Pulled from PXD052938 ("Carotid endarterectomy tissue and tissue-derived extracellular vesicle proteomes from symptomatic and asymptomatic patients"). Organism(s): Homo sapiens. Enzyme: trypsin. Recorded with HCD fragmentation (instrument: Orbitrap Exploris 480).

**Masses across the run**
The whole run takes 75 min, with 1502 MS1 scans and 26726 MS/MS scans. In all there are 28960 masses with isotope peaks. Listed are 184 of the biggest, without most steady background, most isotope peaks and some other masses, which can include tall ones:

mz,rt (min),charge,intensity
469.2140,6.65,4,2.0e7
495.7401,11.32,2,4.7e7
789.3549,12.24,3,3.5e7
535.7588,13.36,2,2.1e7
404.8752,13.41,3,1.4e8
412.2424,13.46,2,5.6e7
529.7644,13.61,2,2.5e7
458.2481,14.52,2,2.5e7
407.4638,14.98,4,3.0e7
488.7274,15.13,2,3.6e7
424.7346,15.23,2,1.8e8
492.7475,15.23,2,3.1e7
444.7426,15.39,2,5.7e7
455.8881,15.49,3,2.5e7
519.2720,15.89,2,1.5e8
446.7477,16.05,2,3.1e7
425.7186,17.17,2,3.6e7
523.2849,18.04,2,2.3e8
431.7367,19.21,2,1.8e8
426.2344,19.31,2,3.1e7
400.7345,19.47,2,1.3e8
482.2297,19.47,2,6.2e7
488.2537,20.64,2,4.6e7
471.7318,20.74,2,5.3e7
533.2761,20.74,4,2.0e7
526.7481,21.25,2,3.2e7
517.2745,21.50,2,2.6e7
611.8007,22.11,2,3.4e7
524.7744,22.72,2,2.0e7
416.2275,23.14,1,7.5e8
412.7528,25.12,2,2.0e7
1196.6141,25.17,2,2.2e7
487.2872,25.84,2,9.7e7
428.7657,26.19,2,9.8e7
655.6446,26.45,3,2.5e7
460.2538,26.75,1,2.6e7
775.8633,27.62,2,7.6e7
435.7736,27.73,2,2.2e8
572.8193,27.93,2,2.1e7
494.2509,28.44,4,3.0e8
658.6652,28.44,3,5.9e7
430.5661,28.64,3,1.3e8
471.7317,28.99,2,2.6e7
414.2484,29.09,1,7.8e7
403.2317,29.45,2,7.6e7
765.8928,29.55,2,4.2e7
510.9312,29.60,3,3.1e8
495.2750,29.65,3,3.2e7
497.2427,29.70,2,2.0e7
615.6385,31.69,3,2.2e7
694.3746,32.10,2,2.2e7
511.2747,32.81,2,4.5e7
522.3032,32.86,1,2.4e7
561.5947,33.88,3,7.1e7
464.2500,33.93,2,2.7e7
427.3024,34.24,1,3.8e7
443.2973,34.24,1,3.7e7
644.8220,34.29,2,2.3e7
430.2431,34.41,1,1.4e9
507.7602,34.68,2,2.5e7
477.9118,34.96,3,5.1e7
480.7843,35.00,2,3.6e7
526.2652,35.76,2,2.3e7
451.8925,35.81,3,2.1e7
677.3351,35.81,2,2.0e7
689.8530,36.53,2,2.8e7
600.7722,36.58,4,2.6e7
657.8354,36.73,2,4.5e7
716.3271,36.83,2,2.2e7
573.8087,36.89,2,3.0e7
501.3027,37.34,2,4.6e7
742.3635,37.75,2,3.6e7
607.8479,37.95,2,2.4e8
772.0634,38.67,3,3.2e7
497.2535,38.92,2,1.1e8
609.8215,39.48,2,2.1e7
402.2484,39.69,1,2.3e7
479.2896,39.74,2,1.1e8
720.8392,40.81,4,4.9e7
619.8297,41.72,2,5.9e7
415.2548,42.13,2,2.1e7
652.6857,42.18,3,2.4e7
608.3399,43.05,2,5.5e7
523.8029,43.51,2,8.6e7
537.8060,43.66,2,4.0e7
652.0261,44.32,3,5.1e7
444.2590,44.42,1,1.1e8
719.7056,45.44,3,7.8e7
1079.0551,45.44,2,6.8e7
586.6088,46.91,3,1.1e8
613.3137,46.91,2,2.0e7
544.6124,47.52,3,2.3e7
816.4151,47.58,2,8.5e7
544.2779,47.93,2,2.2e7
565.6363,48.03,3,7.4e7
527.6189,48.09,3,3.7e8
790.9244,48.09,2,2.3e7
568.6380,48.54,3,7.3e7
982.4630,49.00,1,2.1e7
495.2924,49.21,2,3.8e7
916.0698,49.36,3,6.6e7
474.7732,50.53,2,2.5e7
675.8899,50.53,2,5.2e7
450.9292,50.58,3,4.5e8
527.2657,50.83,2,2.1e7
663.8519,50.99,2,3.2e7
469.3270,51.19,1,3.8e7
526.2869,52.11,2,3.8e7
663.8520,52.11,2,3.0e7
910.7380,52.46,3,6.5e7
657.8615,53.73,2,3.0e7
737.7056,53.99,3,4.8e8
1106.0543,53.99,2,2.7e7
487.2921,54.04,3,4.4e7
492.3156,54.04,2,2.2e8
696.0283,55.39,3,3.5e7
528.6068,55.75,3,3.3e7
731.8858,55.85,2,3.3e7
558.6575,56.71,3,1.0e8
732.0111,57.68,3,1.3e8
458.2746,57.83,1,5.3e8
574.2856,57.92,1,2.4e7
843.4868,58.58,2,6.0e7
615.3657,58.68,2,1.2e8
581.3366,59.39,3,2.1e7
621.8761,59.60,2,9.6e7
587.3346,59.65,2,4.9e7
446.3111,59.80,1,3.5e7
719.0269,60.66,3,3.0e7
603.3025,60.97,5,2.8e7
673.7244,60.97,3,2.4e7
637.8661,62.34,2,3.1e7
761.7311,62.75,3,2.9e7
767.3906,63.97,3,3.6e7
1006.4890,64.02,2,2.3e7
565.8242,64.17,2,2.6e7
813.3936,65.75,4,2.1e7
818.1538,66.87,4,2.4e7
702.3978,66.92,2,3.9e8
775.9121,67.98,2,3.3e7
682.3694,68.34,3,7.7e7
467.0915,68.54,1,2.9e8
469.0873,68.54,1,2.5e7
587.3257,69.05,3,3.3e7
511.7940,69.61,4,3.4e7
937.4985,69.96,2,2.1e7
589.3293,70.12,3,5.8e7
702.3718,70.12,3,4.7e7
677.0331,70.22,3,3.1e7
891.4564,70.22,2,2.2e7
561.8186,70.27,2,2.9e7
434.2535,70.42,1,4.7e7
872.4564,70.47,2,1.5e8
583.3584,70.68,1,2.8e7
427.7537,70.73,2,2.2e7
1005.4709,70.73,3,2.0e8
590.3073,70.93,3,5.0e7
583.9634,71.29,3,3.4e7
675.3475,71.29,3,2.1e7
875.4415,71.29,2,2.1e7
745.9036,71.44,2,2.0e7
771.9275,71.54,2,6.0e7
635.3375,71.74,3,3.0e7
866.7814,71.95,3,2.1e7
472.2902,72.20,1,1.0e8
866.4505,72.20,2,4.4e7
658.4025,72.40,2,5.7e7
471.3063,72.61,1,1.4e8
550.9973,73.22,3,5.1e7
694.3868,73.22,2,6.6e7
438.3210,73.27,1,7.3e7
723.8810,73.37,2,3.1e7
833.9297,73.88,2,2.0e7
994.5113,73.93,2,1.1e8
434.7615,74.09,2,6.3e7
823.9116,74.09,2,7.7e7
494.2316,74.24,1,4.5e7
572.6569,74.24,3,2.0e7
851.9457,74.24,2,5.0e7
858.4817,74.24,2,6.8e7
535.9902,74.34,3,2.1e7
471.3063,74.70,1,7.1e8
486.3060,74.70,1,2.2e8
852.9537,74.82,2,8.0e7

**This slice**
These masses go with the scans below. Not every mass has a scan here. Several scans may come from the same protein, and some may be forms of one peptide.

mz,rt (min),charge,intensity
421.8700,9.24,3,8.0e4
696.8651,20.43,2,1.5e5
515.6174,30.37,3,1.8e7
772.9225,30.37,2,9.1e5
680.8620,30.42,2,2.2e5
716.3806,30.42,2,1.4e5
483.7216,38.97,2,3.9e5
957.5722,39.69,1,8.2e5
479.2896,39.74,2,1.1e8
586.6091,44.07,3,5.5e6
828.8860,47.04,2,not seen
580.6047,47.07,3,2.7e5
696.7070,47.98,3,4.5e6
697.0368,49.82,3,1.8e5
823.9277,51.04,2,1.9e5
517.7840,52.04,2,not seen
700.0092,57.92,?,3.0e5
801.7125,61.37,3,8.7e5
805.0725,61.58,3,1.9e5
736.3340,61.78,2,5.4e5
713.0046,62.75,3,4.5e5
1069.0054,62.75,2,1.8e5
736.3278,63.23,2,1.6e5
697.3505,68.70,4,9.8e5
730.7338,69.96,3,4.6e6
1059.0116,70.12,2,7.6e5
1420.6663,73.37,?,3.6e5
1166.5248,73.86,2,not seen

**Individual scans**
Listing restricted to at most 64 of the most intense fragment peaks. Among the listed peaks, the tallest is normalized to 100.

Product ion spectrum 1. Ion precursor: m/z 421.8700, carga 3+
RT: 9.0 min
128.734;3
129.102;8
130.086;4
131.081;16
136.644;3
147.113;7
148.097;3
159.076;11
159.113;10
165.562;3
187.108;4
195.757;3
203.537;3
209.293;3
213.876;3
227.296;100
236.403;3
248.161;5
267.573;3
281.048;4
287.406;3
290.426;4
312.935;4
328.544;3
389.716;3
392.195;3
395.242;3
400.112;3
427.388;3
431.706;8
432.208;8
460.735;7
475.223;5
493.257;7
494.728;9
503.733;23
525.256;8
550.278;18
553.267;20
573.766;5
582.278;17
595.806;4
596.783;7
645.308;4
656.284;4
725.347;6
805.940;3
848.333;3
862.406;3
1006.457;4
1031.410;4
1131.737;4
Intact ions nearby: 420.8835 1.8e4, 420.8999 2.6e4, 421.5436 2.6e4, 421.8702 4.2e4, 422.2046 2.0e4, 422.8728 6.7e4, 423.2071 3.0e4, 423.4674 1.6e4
Sequence: ASVGSHNFDTTK
Reliability: confident
From: Collagen alpha-1(VI) chain (COL6A1, P12109)
Peak identities: 147.113: y1, 248.161: y2, 725.347: y6, 862.406: y7, 431.706: y7^2+, 475.223: y8^2+, 1006.457: y9, 503.733: y9^2+, 553.267: y10^2+, 596.783: y11^2+, 159.076: b2, 129.102: y1-18, 130.086: y1-17, 494.728: y9-18^2+, 131.081: a2, 432.208: y7^2+ M+1

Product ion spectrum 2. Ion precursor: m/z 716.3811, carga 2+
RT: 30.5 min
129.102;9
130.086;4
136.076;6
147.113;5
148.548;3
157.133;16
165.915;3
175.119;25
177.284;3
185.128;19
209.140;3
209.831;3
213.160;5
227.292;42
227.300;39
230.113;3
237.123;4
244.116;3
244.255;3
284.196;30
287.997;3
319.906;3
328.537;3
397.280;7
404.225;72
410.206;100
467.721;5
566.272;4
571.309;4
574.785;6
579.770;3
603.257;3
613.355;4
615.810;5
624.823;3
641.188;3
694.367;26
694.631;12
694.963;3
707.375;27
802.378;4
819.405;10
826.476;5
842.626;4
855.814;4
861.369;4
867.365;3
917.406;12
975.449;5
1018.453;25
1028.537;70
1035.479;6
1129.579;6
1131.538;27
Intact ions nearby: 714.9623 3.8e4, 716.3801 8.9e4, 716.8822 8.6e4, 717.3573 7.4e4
Sequence: ALVITDGRSDTQR
Reliability: confident
From: Collagen alpha-1(VI) chain (COL6A1, P12109)
Peak identities: 175.119: y1, 404.225: y3, 819.405: y7, 410.206: y7^2+, 467.721: y8^2+, 1035.479: y9, 574.785: y10^2+, 185.128: b2, 284.196: b3, 397.280: b4, 613.355: b6, 826.476: b8, 1028.537: b10, 1129.579: b11, 802.378: y7-17, 917.406: y8-17, 1018.453: y9-17, 1131.538: y10-17, 566.272: y10-17^2+, 615.810: y11-17^2+, 157.133: a2, 707.375: p-18^2+, 213.160: internal LV, 230.113: internal TQ

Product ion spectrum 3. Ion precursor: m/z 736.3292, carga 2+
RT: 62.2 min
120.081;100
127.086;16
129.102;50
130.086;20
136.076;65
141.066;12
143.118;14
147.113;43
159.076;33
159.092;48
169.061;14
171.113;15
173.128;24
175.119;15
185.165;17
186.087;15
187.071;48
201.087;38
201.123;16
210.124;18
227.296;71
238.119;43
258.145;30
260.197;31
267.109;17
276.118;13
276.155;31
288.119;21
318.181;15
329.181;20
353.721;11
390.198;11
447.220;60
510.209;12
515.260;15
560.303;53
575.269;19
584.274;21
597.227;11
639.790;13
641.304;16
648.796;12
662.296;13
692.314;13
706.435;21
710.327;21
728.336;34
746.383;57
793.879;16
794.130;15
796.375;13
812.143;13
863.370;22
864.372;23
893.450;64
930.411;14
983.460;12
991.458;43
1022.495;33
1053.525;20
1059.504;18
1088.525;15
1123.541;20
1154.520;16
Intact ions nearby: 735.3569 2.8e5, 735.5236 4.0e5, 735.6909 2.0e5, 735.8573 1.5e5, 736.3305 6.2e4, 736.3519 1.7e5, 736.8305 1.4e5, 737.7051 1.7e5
Sequence: SLQWM(+15.99)AGGTFTGEA
Reliability: leaning
From: Collagen alpha-1(VI) chain (COL6A1, P12109), if the peptide is right
Peak identities: 276.118: y3, 201.123: b2, 329.181: b3, 515.260: b4, 662.296: b5, 201.087: y2-18, 930.411: b9-18, 173.128: a2, 120.081: immonium F, 159.092: immonium W

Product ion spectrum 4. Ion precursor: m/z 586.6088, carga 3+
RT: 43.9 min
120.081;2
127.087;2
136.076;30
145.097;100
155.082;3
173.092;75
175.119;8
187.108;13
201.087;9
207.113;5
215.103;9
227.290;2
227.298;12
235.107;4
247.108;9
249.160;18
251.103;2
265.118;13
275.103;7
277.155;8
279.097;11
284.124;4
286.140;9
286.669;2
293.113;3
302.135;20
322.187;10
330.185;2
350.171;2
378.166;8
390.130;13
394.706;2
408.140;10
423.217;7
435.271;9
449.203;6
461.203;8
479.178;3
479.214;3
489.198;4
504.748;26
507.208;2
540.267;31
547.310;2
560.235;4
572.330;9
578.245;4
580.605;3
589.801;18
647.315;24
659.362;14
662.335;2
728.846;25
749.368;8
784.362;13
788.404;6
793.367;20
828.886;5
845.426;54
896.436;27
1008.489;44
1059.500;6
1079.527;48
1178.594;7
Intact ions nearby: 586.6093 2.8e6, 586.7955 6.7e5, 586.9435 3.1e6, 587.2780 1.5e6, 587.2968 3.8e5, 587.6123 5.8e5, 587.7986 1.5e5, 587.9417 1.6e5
Sequence: TAEYDVAYGESHLFR
Reliability: confident
From: Collagen alpha-1(VI) chain (COL6A1, P12109)
Peak identities: 175.119: y1, 322.187: y2, 435.271: y3, 572.330: y4, 286.669: y4^2+, 659.362: y5, 330.185: y5^2+, 788.404: y6, 394.706: y6^2+, 845.426: y7, 423.217: y7^2+, 1008.489: y8, 504.748: y8^2+, 1079.527: y9, 540.267: y9^2+, 1178.594: y10, 589.801: y10^2+, 647.315: y11^2+, 728.846: y12^2+, 793.367: y13^2+, 828.886: y14^2+, 173.092: b2, 302.135: b3, 784.362: y13-18^2+, 155.082: b2-18, 284.124: b3-18, 145.097: a2, 580.605: p-18^3+, 187.108: internal DV-28, 201.087: internal AE, 207.113: internal AY-28, 215.103: internal DV, 235.107: internal AY, 251.103: internal YD-28, 265.118: internal EY-28, 275.103: internal EY-18, 279.097: internal YD, 286.140: internal DVA, 293.113: internal EY, 378.166: internal YDV, 390.130: internal EYD-18, 408.140: internal EYD, 449.203: internal YDVA, 479.178: internal AEYD, 507.208: internal EYDV, 120.081: immonium F, 136.076: immonium Y
Probably co-isolated: LYFSDATLDK [z=2] - 277.155: b2, 547.310: y5, 662.335: y6, 749.368: y7, 896.436: y8, 1059.500: y9

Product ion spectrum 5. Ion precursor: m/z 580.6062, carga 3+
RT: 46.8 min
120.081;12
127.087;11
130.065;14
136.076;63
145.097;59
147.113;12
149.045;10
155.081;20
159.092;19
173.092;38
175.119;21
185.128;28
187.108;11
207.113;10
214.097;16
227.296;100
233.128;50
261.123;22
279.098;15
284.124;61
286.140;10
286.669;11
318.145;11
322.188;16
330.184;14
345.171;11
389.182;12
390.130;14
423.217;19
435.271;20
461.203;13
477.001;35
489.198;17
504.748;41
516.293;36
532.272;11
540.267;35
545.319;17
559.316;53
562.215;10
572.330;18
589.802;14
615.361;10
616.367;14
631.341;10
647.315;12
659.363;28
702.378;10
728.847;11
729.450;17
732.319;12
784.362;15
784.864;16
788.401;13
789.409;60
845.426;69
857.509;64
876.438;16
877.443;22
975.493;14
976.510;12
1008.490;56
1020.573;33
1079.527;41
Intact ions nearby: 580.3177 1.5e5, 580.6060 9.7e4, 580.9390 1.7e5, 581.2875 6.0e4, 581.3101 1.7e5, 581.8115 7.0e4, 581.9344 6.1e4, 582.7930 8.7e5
Compared with scan 4, the neutral mass is about 18.01 Da lighter. Shared peaks include that scan's y7^2+, y8, y8^2+, y9, y9^2+, y10^2+, y11^2+ and y12^2+. Moved by the same mass, divided by the ion's charge: scan 4's b3 to 284.124, y13^2+ to 784.362.
Sequence: TAE(-18.01)YDVAYGESHLFR
Reliability: fairly confident
From: Collagen alpha-1(VI) chain (COL6A1, P12109)
Peak identities: 175.119: y1, 322.188: y2, 435.271: y3, 572.330: y4, 286.669: y4^2+, 659.363: y5, 330.184: y5^2+, 788.401: y6, 845.426: y7, 423.217: y7^2+, 1008.490: y8, 504.748: y8^2+, 1079.527: y9, 540.267: y9^2+, 589.802: y10^2+, 647.315: y11^2+, 728.847: y12^2+, 784.362: y13^2+, 173.092: b2, 284.124: b3, 562.215: b5, 732.319: b7, 155.081: b2-18, 145.097: a2, 279.098: internal YD, 286.140: internal DVA, 390.130: internal E(-18.01)YD, 489.198: internal E(-18.01)YDV, 120.081: immonium F, 136.076: immonium Y, 784.864: y13^2+ M+1

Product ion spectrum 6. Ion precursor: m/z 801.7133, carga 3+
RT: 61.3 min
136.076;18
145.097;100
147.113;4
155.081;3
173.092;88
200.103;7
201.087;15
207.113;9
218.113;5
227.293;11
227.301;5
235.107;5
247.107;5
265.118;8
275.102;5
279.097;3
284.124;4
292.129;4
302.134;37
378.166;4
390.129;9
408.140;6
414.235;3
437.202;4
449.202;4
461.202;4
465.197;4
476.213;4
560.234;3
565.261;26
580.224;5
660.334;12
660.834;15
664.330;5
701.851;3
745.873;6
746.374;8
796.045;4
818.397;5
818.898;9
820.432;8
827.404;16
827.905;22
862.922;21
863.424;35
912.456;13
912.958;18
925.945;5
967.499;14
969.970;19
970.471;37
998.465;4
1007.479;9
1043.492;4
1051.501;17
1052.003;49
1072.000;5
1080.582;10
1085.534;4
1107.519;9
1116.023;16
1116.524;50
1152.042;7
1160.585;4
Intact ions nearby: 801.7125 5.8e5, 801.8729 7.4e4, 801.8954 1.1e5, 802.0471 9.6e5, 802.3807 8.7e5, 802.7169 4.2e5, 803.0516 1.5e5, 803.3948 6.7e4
Relative to scan 4, the neutral mass is about 645.31 Da heavier. Recurring here: that scan's b2 and b3. Moved by the same mass, divided by the ion's charge: scan 4's y1 to 820.432 (y7 here), y2 to 967.499 (y8 here), y3 to 1080.582 (y9 here), y7^2+ to 745.873 (y13^2+ here), y8^2+ to 827.404 (y14^2+ here).
Sequence: TAEYDVAYGESHLFRVPSYQA
Reliability: confident
From: Collagen alpha-1(VI) chain (COL6A1, P12109)
Peak identities: 218.113: y2, 565.261: y5, 664.330: y6, 820.432: y7, 967.499: y8, 1080.582: y9, 745.873: y13^2+, 827.404: y14^2+, 862.922: y15^2+, 912.456: y16^2+, 969.970: y17^2+, 1051.501: y18^2+, 1116.023: y19^2+, 173.092: b2, 302.134: b3, 465.197: b4, 580.224: b5, 200.103: y2-18, 201.087: y2-17, 818.397: y14-18^2+, 818.898: y14-17^2+, 1107.519: y19-17^2+, 155.081: b2-18, 284.124: b3-18, 145.097: a2, 437.202: a4, 796.045: p-17^3+, 207.113: internal AY-28, 235.107: internal AY, 279.097: internal YD, 292.129: internal YQ, 378.166: internal YDV, 390.129: internal EYD-18, 408.140: internal EYD, 449.202: internal YDVA, 476.213: internal PSYQ, 136.076: immonium Y, 746.374: y13^2+ M+1, 827.905: y14^2+ M+1, 863.424: y15^2+ M+1, 912.958: y16^2+ M+1, 970.471: y17^2+ M+1

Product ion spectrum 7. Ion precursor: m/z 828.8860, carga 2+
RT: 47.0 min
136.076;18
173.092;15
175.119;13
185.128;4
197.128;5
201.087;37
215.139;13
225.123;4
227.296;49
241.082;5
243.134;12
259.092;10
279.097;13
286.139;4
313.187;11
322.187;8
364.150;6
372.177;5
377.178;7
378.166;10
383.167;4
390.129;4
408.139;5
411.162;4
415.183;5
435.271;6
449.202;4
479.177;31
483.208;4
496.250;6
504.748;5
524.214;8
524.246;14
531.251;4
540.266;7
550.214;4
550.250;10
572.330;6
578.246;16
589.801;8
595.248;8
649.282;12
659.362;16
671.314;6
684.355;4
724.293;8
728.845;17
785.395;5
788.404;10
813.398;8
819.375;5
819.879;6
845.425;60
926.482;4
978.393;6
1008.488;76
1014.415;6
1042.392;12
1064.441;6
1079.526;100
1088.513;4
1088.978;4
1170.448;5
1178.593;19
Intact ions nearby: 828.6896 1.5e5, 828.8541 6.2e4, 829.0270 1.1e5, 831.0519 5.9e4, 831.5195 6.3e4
Relative to scan 4, the neutral mass is about 101.05 Da lighter. Recurring here: scan 4's y7, y8, y8^2+, y9, y9^2+, y10, y10^2+ and y12^2+. Shifted by that mass: scan 4's b3 to 201.087 (b2 here).
Sequence: AEYDVAYGESHLFR
Reliability: confident
From: Collagen alpha-1(VI) chain (COL6A1, P12109)
Peak identities: 175.119: y1, 322.187: y2, 435.271: y3, 572.330: y4, 659.362: y5, 788.404: y6, 845.425: y7, 1008.488: y8, 504.748: y8^2+, 1079.526: y9, 540.266: y9^2+, 1178.593: y10, 589.801: y10^2+, 728.845: y12^2+, 201.087: b2, 364.150: b3, 479.177: b4, 578.246: b5, 649.282: b6, 173.092: a2, 550.250: a5, 819.879: p-18^2+, 279.097: internal YD, 286.139: internal DVA, 378.166: internal YDV, 390.129: internal EYD-18, 408.139: internal EYD, 411.162: internal GESH, 449.202: internal YDVA, 136.076: immonium Y

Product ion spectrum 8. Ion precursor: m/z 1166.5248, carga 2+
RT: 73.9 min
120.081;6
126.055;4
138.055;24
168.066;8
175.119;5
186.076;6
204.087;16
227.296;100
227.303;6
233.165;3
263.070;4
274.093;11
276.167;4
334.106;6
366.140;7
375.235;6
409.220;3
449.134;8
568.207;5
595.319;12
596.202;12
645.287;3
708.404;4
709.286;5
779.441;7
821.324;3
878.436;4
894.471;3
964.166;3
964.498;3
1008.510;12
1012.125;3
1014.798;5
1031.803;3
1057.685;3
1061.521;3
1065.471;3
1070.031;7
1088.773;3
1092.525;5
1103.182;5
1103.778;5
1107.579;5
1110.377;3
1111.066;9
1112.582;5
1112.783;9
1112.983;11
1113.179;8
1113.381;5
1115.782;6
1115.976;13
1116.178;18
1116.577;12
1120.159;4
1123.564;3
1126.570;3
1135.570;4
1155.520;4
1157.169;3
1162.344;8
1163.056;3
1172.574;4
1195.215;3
Sequence: DAM(+15.99)DFINDATDVNDALGYVTR
Reliability: confident
From: Collagen alpha-1(VI) chain (COL6A1, P12109)
Peak identities: 175.119: y1, 276.167: y2, 375.235: y3, 595.319: y5, 708.404: y6, 779.441: y7, 894.471: y8, 1008.510: y9, 1107.579: y10, 334.106: b3, 449.134: b4, 596.202: b5, 709.286: b6, 645.287: b6-64, 568.207: a5, 120.081: immonium F

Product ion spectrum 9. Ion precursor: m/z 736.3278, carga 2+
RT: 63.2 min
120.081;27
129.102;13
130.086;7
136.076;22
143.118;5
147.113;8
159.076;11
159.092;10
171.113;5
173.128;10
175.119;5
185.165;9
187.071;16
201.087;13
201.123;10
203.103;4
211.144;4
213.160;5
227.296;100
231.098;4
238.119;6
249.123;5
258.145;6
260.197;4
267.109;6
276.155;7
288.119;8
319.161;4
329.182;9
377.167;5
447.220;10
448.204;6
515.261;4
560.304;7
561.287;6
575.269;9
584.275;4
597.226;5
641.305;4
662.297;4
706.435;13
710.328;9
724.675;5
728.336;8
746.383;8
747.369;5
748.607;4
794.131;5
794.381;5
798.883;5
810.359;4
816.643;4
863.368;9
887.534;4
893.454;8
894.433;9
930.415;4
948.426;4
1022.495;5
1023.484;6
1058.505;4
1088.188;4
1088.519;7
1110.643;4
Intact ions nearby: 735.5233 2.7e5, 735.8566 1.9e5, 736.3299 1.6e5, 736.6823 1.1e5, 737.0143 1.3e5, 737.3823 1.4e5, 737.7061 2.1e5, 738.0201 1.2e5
Sequence: SLQWM(+15.99)AGGTFTGEA
Reliability: leaning
From: Collagen alpha-1(VI) chain (COL6A1, P12109), if the peptide is right
Peak identities: 377.167: y4, 810.359: y9, 201.123: b2, 329.182: b3, 515.261: b4, 662.297: b5, 948.426: b9, 201.087: y2-18, 930.415: b9-18, 173.128: a2, 120.081: immonium F, 159.092: immonium W

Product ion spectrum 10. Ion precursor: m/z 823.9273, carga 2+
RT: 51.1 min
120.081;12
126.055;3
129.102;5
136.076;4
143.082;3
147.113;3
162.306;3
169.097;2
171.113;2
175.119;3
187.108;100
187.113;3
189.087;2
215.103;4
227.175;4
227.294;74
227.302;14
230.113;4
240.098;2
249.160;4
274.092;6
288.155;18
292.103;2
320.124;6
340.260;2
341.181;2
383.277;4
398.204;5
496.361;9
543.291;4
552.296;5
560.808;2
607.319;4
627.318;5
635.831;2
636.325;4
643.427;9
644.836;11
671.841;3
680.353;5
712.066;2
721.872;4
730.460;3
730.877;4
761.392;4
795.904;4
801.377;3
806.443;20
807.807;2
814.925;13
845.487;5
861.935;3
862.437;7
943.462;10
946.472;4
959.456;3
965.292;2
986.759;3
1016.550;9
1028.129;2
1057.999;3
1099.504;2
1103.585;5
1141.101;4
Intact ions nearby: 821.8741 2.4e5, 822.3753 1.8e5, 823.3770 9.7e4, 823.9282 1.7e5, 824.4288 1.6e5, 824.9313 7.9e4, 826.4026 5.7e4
Sequence: RLLLFSDGNSQGATPA
Reliability: confident
From: Collagen alpha-1(VI) chain (COL6A1, P12109)
Peak identities: 187.108: y2, 288.155: y3, 383.277: b3, 496.361: b4, 643.427: b5, 730.460: b6, 845.487: b7, 1016.550: b9, 1103.585: b10, 552.296: b10^2+, 644.836: b12^2+, 680.353: b13^2+, 730.877: b14^2+, 169.097: y2-18, 341.181: y4-18, 398.204: y5-18, 543.291: b10-18^2+, 607.319: b11-18^2+, 635.831: b12-18^2+, 636.325: b12-17^2+, 671.841: b13-17^2+, 721.872: b14-18^2+, 814.925: p-18^2+, 227.175: internal LL, 230.113: internal GAT, 340.260: internal LLL, 120.081: immonium F

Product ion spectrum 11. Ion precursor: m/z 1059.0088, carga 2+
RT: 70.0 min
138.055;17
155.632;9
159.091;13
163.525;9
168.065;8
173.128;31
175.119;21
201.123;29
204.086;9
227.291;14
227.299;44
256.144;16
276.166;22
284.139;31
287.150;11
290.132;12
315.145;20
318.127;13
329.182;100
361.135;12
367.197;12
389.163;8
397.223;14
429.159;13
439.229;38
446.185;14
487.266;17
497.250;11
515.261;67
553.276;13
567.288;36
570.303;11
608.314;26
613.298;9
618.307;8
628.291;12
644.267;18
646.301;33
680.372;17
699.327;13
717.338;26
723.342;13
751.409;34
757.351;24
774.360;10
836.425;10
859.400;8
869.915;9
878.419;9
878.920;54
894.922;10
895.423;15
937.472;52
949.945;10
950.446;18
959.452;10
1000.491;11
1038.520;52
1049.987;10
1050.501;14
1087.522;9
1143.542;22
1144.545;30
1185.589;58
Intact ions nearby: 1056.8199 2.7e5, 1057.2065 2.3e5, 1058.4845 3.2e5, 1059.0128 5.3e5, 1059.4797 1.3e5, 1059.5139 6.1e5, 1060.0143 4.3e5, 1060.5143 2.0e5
Sequence: SLQWMAGGTFTGEALQYTR
Reliability: confident
From: Collagen alpha-1(VI) chain (COL6A1, P12109)
Peak identities: 175.119: y1, 276.166: y2, 439.229: y3, 567.288: y4, 680.372: y5, 751.409: y6, 937.472: y8, 1038.520: y9, 1185.589: y10, 894.922: y16^2+, 201.123: b2, 329.182: b3, 515.261: b4, 646.301: b5, 717.338: b6, 774.360: b7, 949.945: y17-18^2+, 950.446: y17-17^2+, 497.250: b4-18, 628.291: b5-18, 699.327: b6-18, 173.128: a2, 487.266: a4, 618.307: a5, 1050.501: p-17^2+, 287.150: internal QW-28, 290.132: internal WM-28, 315.145: internal QW, 318.127: internal WM, 389.163: internal WMA, 446.185: internal QWM, 159.091: immonium W, 895.423: y16^2+ M+1
Probably co-isolated: STGDPWLTDGSYLDGTGFAR [z=2] - 361.135: b4, 608.314: y6, 644.267: b6, 723.342: y7, 757.351: b7, 836.425: y8, 1143.542: y11

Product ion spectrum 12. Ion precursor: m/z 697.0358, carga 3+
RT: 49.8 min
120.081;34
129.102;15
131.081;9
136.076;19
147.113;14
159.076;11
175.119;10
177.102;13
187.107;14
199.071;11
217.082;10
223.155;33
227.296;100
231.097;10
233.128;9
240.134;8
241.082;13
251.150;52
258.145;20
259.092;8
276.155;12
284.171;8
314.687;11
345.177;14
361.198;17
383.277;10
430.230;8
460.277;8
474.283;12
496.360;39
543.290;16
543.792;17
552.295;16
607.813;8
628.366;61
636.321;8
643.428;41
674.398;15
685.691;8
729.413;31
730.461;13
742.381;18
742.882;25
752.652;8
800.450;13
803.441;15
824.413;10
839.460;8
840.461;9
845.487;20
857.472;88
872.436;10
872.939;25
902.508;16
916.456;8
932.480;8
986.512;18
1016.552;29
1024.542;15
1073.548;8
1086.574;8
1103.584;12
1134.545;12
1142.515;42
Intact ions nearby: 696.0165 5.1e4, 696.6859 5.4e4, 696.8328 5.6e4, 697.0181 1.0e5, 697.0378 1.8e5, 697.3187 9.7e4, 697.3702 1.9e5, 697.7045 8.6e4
Against scan 10, this peptide measures about 442.25 Da heavier. Shared peaks include scan 10's b3, b4, b5, b6, b7, b9, b10 and b10^2+.
Sequence: RLLLFSDGNSQ(+0.98)GATPAAIEK
Reliability: confident
From: Collagen alpha-1(VI) chain (COL6A1, P12109)
Peak identities: 147.113: y1, 276.155: y2, 460.277: y4, 628.366: y6, 314.687: y6^2+, 729.413: y7, 800.450: y8, 857.472: y9, 986.512: y10, 1073.548: y11, 383.277: b3, 496.360: b4, 643.428: b5, 730.461: b6, 845.487: b7, 902.508: b8, 1016.552: b9, 1103.584: b10, 552.295: b10^2+, 129.102: y1-18, 258.145: y2-18, 839.460: y9-18, 543.290: b10-18^2+, 607.813: b11-18^2+, 636.321: b12-18^2+, 199.071: internal SQ(+0.98)-18, 217.082: internal SQ(+0.98), 240.134: internal PAA, 120.081: immonium F, 543.792: b10-18^2+ M+1

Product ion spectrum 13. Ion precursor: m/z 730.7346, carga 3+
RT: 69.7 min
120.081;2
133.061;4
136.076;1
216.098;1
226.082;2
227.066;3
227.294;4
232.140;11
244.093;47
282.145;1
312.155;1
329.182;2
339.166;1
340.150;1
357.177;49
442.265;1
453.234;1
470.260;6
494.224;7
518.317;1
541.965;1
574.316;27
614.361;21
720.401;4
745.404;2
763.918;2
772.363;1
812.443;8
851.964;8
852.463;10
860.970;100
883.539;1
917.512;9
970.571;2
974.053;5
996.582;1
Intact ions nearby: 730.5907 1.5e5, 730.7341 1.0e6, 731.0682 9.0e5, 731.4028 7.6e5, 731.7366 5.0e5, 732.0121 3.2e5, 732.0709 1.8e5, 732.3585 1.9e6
Sequence: DQLLPPSPN(+0.98)NRIALVITDGR
Reliability: fairly confident
From: Collagen alpha-1(VI) chain (COL6A1, P12109)
Peak identities: 232.140: y2, 614.361: y11^2+, 720.401: y13^2+, 763.918: y14^2+, 812.443: y15^2+, 860.970: y16^2+, 917.512: y17^2+, 974.053: y18^2+, 244.093: b2, 357.177: b3, 470.260: b4, 851.964: y16-18^2+, 852.463: y16-17^2+, 226.082: b2-18, 227.066: b2-17, 339.166: b3-18, 340.150: b3-17, 453.234: b4-17, 216.098: a2, 329.182: a3, 442.265: a4, 282.145: internal PPS, 494.224: internal PPSPN(+0.98)

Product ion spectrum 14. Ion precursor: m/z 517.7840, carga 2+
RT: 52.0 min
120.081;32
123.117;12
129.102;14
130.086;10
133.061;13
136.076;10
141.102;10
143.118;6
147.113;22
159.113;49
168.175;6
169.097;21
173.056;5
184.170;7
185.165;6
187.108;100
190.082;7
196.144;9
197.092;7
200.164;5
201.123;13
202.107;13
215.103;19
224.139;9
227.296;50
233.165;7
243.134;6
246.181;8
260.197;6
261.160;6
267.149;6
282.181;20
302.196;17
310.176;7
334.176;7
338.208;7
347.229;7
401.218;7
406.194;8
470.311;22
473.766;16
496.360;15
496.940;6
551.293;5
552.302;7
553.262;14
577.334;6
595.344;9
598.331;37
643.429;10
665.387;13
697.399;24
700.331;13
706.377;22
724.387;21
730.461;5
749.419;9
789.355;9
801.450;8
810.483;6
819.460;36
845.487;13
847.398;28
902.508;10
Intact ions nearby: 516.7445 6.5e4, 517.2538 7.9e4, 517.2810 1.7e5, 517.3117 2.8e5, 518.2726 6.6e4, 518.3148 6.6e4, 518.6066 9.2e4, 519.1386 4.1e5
Against scan 10, this peptide measures about 612.29 Da lighter. Shared peaks include that scan's b4, b5, b6 and b7.
Sequence: RLLLFSDGN
Reliability: leaning
From: Collagen alpha-1(VI) chain (COL6A1, P12109), if the peptide is right
Peak identities: 133.061: y1, 190.082: y2, 496.360: b4, 643.429: b5, 730.461: b6, 845.487: b7, 902.508: b8, 173.056: y2-17, 120.081: immonium F

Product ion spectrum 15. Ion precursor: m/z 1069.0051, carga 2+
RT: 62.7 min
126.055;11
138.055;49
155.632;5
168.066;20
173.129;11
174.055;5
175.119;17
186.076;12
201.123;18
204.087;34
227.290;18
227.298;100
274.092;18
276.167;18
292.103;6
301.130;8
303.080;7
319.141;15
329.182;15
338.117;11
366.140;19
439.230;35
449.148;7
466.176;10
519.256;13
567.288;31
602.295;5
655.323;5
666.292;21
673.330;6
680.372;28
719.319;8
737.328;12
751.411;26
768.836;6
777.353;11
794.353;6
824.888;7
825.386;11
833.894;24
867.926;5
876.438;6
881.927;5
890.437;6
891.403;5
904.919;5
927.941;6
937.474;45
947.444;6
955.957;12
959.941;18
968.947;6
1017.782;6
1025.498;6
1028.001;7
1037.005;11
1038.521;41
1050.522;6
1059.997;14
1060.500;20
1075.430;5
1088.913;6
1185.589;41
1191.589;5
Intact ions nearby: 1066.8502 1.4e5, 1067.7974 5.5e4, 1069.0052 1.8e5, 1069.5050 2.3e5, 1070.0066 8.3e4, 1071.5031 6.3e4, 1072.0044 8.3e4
Relative to scan 11, this peptide measures about 19.99 Da heavier. The peaks in common include scan 11's y2, y3, y4, y5, y6, y8, y9 and y10. Moved by the same mass, divided by the ion's charge: that scan's b5 to 666.292, b6 to 737.328, b7 to 794.353, y16^2+ to 904.919.
Sequence: SLQW(+3.99)M(+15.99)AGGTFTGEALQYTR
Reliability: fairly confident
From: Collagen alpha-1(VI) chain (COL6A1, P12109)
Peak identities: 175.119: y1, 276.167: y2, 439.230: y3, 567.288: y4, 680.372: y5, 751.411: y6, 937.474: y8, 1038.521: y9, 1185.589: y10, 904.919: y16^2+, 968.947: y17^2+, 1025.498: y18^2+, 201.123: b2, 329.182: b3, 519.256: b4, 666.292: b5, 737.328: b6, 794.353: b7, 959.941: y17-18^2+, 602.295: b5-64, 673.330: b6-64, 719.319: b6-18, 173.129: a2, 1037.005: p-64^2+, 1059.997: p-18^2+, 1060.500: p-17^2+, 319.141: internal QW(+3.99), 338.117: internal W(+3.99)M(+15.99), 466.176: internal QW(+3.99)M(+15.99)

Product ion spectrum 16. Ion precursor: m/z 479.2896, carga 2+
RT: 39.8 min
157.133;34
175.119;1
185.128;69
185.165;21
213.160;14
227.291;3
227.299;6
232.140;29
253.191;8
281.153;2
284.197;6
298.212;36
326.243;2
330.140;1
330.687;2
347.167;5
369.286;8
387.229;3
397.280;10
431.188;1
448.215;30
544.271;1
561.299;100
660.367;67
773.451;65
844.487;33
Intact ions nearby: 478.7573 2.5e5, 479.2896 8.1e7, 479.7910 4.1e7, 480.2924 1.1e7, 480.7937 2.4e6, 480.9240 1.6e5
Sequence: IALVITDGR
Reliability: confident
From: Collagen alpha-1(VI) chain (COL6A1, P12109)
Peak identities: 175.119: y1, 232.140: y2, 347.167: y3, 448.215: y4, 561.299: y5, 281.153: y5^2+, 660.367: y6, 330.687: y6^2+, 773.451: y7, 387.229: y7^2+, 844.487: y8, 185.128: b2, 298.212: b3, 397.280: b4, 330.140: y3-17, 431.188: y4-17, 544.271: y5-17, 157.133: a2, 369.286: a4, 185.165: internal LV-28, 213.160: internal LV, 284.197: internal ALV, 326.243: internal LVI

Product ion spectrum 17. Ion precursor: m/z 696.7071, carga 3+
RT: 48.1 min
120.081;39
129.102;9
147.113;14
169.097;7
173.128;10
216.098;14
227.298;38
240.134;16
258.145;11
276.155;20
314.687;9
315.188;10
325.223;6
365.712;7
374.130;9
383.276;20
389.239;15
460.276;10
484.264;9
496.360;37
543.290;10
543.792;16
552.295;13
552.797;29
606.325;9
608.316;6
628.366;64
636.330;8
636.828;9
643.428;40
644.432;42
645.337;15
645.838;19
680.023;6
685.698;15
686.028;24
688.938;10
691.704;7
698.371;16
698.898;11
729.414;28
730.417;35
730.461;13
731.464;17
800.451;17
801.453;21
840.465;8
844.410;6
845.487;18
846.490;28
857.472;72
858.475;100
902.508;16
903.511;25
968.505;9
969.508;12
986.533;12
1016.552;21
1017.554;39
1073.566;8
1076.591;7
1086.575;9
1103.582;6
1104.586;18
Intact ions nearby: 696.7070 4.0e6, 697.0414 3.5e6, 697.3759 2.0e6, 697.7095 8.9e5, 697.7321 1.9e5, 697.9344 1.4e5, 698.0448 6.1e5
Compared with scan 12, the neutral mass is about 0.99 Da lighter. Recurring here: that scan's y1, y2, y4, y6, y6^2+, y7, y8 and y9.
Sequence: RLLLFSDGNSQGATPAAIEK
Reliability: confident
From: Collagen alpha-1(VI) chain (COL6A1, P12109)
Peak identities: 147.113: y1, 276.155: y2, 389.239: y3, 460.276: y4, 628.366: y6, 314.687: y6^2+, 729.414: y7, 800.451: y8, 857.472: y9, 383.276: b3, 496.360: b4, 643.428: b5, 730.461: b6, 845.487: b7, 902.508: b8, 1016.552: b9, 1103.582: b10, 552.295: b10^2+, 129.102: y1-18, 258.145: y2-18, 968.505: y10-17, 484.264: y10-18^2+, 844.410: y17-18^2+, 543.290: b10-18^2+, 169.097: internal PA, 216.098: internal SQ, 240.134: internal PAA, 374.130: internal SDGN, 120.081: immonium F

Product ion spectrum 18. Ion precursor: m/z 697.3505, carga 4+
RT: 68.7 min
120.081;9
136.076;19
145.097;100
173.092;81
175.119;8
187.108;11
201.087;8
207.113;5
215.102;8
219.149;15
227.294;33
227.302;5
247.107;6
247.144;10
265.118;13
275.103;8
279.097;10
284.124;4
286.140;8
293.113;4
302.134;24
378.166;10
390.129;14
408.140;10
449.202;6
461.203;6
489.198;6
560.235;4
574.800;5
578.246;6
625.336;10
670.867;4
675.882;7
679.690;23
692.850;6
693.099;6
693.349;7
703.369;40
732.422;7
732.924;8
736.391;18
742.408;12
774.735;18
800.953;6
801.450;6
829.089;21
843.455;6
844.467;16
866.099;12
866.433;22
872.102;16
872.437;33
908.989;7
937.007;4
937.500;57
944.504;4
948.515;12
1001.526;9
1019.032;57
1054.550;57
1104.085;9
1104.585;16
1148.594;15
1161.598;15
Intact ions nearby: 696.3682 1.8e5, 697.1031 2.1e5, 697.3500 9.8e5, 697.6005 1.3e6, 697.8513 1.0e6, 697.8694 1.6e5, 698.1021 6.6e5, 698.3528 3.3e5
Compared with scan 6, the neutral mass is about 383.25 Da heavier. Shared peaks include that scan's b2 and b3. Shifted by that mass, divided by the ion's charge: that scan's y5 to 948.515 (y8 here), y13^2+ to 937.500 (y16^2+ here), y14^2+ to 1019.032 (y17^2+ here), y15^2+ to 1054.550 (y18^2+ here), y16^2+ to 1104.085 (y19^2+ here).
Sequence: TAEYDVAYGESHLFRVPSYQ(+0.98)ALLR
Reliability: fairly confident
From: Collagen alpha-1(VI) chain (COL6A1, P12109)
Peak identities: 175.119: y1, 948.515: y8, 675.882: y11^2+, 732.422: y12^2+, 800.953: y13^2+, 844.467: y14^2+, 908.989: y15^2+, 937.500: y16^2+, 625.336: y16^3+, 1019.032: y17^2+, 679.690: y17^3+, 1054.550: y18^2+, 703.369: y18^3+, 1104.085: y19^2+, 736.391: y19^3+, 1161.598: y20^2+, 774.735: y20^3+, 829.089: y21^3+, 872.102: y22^3+, 173.092: b2, 302.134: b3, 284.124: b3-18, 145.097: a2, 692.850: p-18^4+, 693.099: p-17^4+, 187.108: internal DV-28, 201.087: internal AE, 215.102: internal DV, 265.118: internal EY-28, 275.103: internal EY-18, 279.097: internal YD, 286.140: internal DVA, 293.113: internal EY, 378.166: internal YDV, 390.129: internal EYD-18, 408.140: internal EYD, 449.202: internal YDVA, 120.081: immonium F, 136.076: immonium Y, 693.349: p-17^4+ M+1, 732.924: y12^2+ M+1, 801.450: y13^2+ M+1, 872.437: y22^3+ M+1, 1104.585: y19^2+ M+1

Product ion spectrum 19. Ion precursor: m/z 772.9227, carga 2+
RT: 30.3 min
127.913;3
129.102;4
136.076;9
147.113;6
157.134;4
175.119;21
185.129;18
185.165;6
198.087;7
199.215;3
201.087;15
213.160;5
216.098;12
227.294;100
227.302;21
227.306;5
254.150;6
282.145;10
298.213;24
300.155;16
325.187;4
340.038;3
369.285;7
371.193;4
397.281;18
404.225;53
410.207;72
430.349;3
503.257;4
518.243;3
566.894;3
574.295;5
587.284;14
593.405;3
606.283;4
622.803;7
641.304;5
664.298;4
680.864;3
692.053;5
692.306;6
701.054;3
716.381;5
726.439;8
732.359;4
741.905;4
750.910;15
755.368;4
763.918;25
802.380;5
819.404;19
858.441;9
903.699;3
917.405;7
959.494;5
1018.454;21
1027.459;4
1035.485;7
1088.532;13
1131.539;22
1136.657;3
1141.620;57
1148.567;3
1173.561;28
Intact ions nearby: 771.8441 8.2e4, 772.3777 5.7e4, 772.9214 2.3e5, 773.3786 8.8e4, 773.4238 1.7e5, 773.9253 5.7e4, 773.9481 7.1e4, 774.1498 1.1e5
Compared with scan 2, the neutral mass is about 113.08 Da heavier. The peaks in common include scan 2's y1, y3, y7, y7^2+ and y9. Shifted by that mass: that scan's b2 to 298.213 (b3 here), b3 to 397.281 (b4 here), b6 to 726.439 (b7 here), b10 to 1141.620 (b11 here).
Sequence: IALVITDGRSDTQR
Reliability: confident
From: Collagen alpha-1(VI) chain (COL6A1, P12109)
Peak identities: 175.119: y1, 404.225: y3, 606.283: y5, 819.404: y7, 410.207: y7^2+, 1035.485: y9, 518.243: y9^2+, 1148.567: y10, 680.864: y12^2+, 716.381: y13^2+, 185.129: b2, 298.213: b3, 397.281: b4, 726.439: b7, 1141.620: b11, 802.380: y7-17, 917.405: y8-17, 1018.454: y9-17, 1131.539: y10-17, 593.405: b6-18, 157.134: a2, 369.285: a4, 763.918: p-18^2+, 185.165: internal LV-28, 213.160: internal LV

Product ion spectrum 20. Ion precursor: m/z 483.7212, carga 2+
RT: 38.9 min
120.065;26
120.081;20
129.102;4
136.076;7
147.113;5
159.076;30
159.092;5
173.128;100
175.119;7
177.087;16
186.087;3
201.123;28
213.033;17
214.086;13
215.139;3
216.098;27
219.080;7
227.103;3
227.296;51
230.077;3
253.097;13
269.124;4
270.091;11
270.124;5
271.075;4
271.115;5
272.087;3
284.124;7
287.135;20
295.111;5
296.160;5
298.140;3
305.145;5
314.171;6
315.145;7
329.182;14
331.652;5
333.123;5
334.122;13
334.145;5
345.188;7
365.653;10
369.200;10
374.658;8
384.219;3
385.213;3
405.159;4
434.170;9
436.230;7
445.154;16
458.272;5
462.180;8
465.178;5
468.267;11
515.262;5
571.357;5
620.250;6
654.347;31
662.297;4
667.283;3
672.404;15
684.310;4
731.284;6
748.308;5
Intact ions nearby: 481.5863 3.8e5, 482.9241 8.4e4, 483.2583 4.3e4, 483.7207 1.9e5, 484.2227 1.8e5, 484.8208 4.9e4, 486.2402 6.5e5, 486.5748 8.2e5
Relative to scan 11, this peptide measures about 1150.58 Da lighter. The peaks in common include that scan's b2, b3 and b4.
Sequence: SLQWM(+15.99)AGGT
Reliability: confident
From: Collagen alpha-1(VI) chain (COL6A1, P12109)
Peak identities: 120.065: y1, 177.087: y2, 305.145: y4, 201.123: b2, 329.182: b3, 515.262: b4, 662.297: b5, 159.076: y2-18, 216.098: y3-18, 287.135: y4-18, 434.170: y5-18, 620.250: y6-18, 748.308: y7-18, 173.128: a2, 186.087: internal AGG, 219.080: internal M(+15.99)A, 315.145: internal QW, 333.123: internal M(+15.99)AGG, 334.122: internal WM(+15.99), 405.159: internal WM(+15.99)A, 462.180: internal QWM(+15.99), 159.092: immonium W

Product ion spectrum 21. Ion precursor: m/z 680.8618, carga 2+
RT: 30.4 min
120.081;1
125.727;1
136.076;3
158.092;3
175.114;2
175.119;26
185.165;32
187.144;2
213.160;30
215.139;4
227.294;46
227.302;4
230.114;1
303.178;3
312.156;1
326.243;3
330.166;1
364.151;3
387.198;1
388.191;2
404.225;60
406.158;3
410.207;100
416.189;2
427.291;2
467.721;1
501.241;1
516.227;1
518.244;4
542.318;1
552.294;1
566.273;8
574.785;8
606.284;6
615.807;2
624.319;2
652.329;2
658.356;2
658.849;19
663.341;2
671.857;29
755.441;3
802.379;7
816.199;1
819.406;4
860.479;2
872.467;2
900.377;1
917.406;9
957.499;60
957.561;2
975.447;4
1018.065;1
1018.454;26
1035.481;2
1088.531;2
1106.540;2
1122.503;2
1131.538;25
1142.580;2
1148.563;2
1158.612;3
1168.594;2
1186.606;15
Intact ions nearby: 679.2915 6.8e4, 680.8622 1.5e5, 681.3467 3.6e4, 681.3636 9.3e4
Compared with scan 2, the neutral mass is about 71.04 Da lighter. The two peak together, so the shorter may have broken off the longer in the ion source. The peaks in common include scan 2's y1, y3, y7, y7^2+, y8^2+, y9 and y10^2+. Shifted by that mass: scan 2's b3 to 213.160 (b2 here), b4 to 326.243 (b3 here), b6 to 542.318 (b5 here), b8 to 755.441 (b7 here), b10 to 957.499 (b9 here).
Sequence: LVITDGRSDTQR
Reliability: confident
From: Collagen alpha-1(VI) chain (COL6A1, P12109)
Peak identities: 175.119: y1, 303.178: y2, 404.225: y3, 606.284: y5, 819.406: y7, 410.207: y7^2+, 467.721: y8^2+, 1035.481: y9, 518.244: y9^2+, 1148.563: y10, 574.785: y10^2+, 624.319: y11^2+, 213.160: b2, 326.243: b3, 427.291: b4, 542.318: b5, 755.441: b7, 957.499: b9, 1186.606: b11, 158.092: y1-17, 387.198: y3-17, 501.241: y4-18, 802.379: y7-17, 917.406: y8-17, 1018.454: y9-17, 1131.538: y10-17, 566.273: y10-17^2+, 615.807: y11-17^2+, 1168.594: b11-18, 185.165: a2, 1158.612: a11, 671.857: p-18^2+, 187.144: internal IT-28, 215.139: internal IT, 230.114: internal TQ, 312.156: internal ITD-18, 330.166: internal ITD, 416.189: internal DGRS

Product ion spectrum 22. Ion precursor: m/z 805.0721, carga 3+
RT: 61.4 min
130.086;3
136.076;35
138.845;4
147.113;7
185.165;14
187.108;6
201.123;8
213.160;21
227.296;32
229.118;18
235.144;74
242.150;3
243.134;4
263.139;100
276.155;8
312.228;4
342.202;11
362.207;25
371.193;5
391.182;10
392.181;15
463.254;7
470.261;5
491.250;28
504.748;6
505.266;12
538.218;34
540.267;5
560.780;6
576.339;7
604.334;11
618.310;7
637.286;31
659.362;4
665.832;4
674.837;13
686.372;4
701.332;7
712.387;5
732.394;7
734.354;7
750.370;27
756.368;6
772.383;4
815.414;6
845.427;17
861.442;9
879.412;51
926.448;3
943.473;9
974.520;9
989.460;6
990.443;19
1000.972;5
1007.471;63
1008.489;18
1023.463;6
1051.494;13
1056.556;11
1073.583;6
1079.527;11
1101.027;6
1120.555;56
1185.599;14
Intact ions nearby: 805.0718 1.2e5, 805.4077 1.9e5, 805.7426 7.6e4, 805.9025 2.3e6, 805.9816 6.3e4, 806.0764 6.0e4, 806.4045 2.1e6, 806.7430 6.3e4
Sequence: VLVTGK(+58.01)TAEYDVAYGESHLFR
Reliability: doubtful
From: Collagen alpha-1(VI) chain (COL6A1, P12109), if the peptide is right
Peak identities: 659.362: y5, 845.427: y7, 1008.489: y8, 504.748: y8^2+, 1079.527: y9, 540.267: y9^2+, 879.412: y15^2+, 1000.972: y17^2+, 1051.494: y18^2+, 701.332: y18^3+, 1101.027: y19^2+, 734.354: y19^3+, 213.160: b2, 312.228: b3, 618.310: b11^2+, 470.261: b9-18^2+, 185.165: a2, 136.076: immonium Y

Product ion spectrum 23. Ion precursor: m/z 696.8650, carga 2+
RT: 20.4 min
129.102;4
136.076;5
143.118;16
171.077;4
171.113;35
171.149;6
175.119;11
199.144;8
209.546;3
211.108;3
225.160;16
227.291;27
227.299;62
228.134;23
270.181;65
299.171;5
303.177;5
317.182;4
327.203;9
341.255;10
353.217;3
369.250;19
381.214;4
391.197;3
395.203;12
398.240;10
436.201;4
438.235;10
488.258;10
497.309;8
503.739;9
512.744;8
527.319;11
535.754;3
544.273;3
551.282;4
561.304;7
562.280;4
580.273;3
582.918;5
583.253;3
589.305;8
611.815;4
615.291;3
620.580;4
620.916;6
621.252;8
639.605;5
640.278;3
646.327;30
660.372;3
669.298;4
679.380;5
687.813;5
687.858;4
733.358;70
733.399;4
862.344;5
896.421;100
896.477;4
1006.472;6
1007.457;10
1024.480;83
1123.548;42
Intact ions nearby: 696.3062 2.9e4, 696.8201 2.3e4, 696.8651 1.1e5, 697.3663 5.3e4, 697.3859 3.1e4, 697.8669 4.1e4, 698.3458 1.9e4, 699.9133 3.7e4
Sequence: VAVVQYSGTGQQR
Reliability: confident
From: Collagen alpha-1(VI) chain (COL6A1, P12109)
Peak identities: 175.119: y1, 303.177: y2, 488.258: y4, 589.305: y5, 646.327: y6, 733.358: y7, 896.421: y8, 1024.480: y9, 512.744: y9^2+, 1123.548: y10, 562.280: y10^2+, 611.815: y11^2+, 171.113: b2, 270.181: b3, 369.250: b4, 497.309: b5, 660.372: b6, 1006.472: y9-18, 1007.457: y9-17, 503.739: y9-18^2+, 143.118: a2, 341.255: a4, 687.858: p-18^2+, 171.149: internal VV-28, 199.144: internal VV, 228.134: internal VQ, 327.203: internal VVQ, 391.197: internal VQY, 398.240: internal AVVQ, 136.076: immonium Y

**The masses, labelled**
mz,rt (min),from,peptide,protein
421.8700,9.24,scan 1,ASVGSHNFDTTK,COL6A1
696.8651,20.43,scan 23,VAVVQYSGTGQQR,COL6A1
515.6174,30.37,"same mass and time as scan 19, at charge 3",IALVITDGRSDTQR,COL6A1
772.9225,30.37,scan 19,IALVITDGRSDTQR,COL6A1
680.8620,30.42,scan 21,LVITDGRSDTQR,COL6A1
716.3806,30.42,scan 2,ALVITDGRSDTQR,COL6A1
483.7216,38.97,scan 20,SLQWM(+15.99)AGGT,COL6A1
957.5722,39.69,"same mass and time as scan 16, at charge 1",IALVITDGR,COL6A1
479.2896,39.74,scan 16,IALVITDGR,COL6A1
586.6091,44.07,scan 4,TAEYDVAYGESHLFR,COL6A1
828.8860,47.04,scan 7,AEYDVAYGESHLFR,COL6A1
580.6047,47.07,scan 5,TAE(-18.01)YDVAYGESHLFR,COL6A1
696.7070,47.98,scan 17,RLLLFSDGNSQGATPAAIEK,COL6A1
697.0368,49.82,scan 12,RLLLFSDGNSQ(+0.98)GATPAAIEK,COL6A1
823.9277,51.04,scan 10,RLLLFSDGNSQGATPA,COL6A1
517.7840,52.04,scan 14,RLLLFSDGN (uncertain),"COL6A1, if the peptide is right"
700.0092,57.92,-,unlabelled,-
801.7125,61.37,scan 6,TAEYDVAYGESHLFRVPSYQA,COL6A1
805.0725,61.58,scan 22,VLVTGK(+58.01)TAEYDVAYGESHLFR (only a guess),"COL6A1, if the peptide is right"
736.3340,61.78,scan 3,SLQWM(+15.99)AGGTFTGEA (uncertain),"COL6A1, if the peptide is right"
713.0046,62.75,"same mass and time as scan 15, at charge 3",SLQW(+3.99)M(+15.99)AGGTFTGEALQYTR,COL6A1
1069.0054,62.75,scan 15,SLQW(+3.99)M(+15.99)AGGTFTGEALQYTR,COL6A1
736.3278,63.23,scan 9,SLQWM(+15.99)AGGTFTGEA (uncertain),"COL6A1, if the peptide is right"
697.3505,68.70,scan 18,TAEYDVAYGESHLFRVPSYQ(+0.98)ALLR,COL6A1
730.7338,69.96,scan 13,DQLLPPSPN(+0.98)NRIALVITDGR,COL6A1
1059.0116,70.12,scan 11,SLQWMAGGTFTGEALQYTR,COL6A1
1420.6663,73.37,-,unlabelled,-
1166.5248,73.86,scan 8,DAM(+15.99)DFINDATDVNDALGYVTR,COL6A1

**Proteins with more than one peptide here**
- Scans 1, 2, 4, 5, 6, 7, 8, 10, 11, 12, 13, 15, 16, 17, 18, 19, 20, 21 and 23: 16 peptides of Collagen alpha-1(VI) chain (COL6A1, P12109). These scans cover residues 693-736, 838-849, 873-885, 905-925, 938-957 and 991-1014 of its 1028 residues. Scans 3, 9, 14 and 22 may belong here too.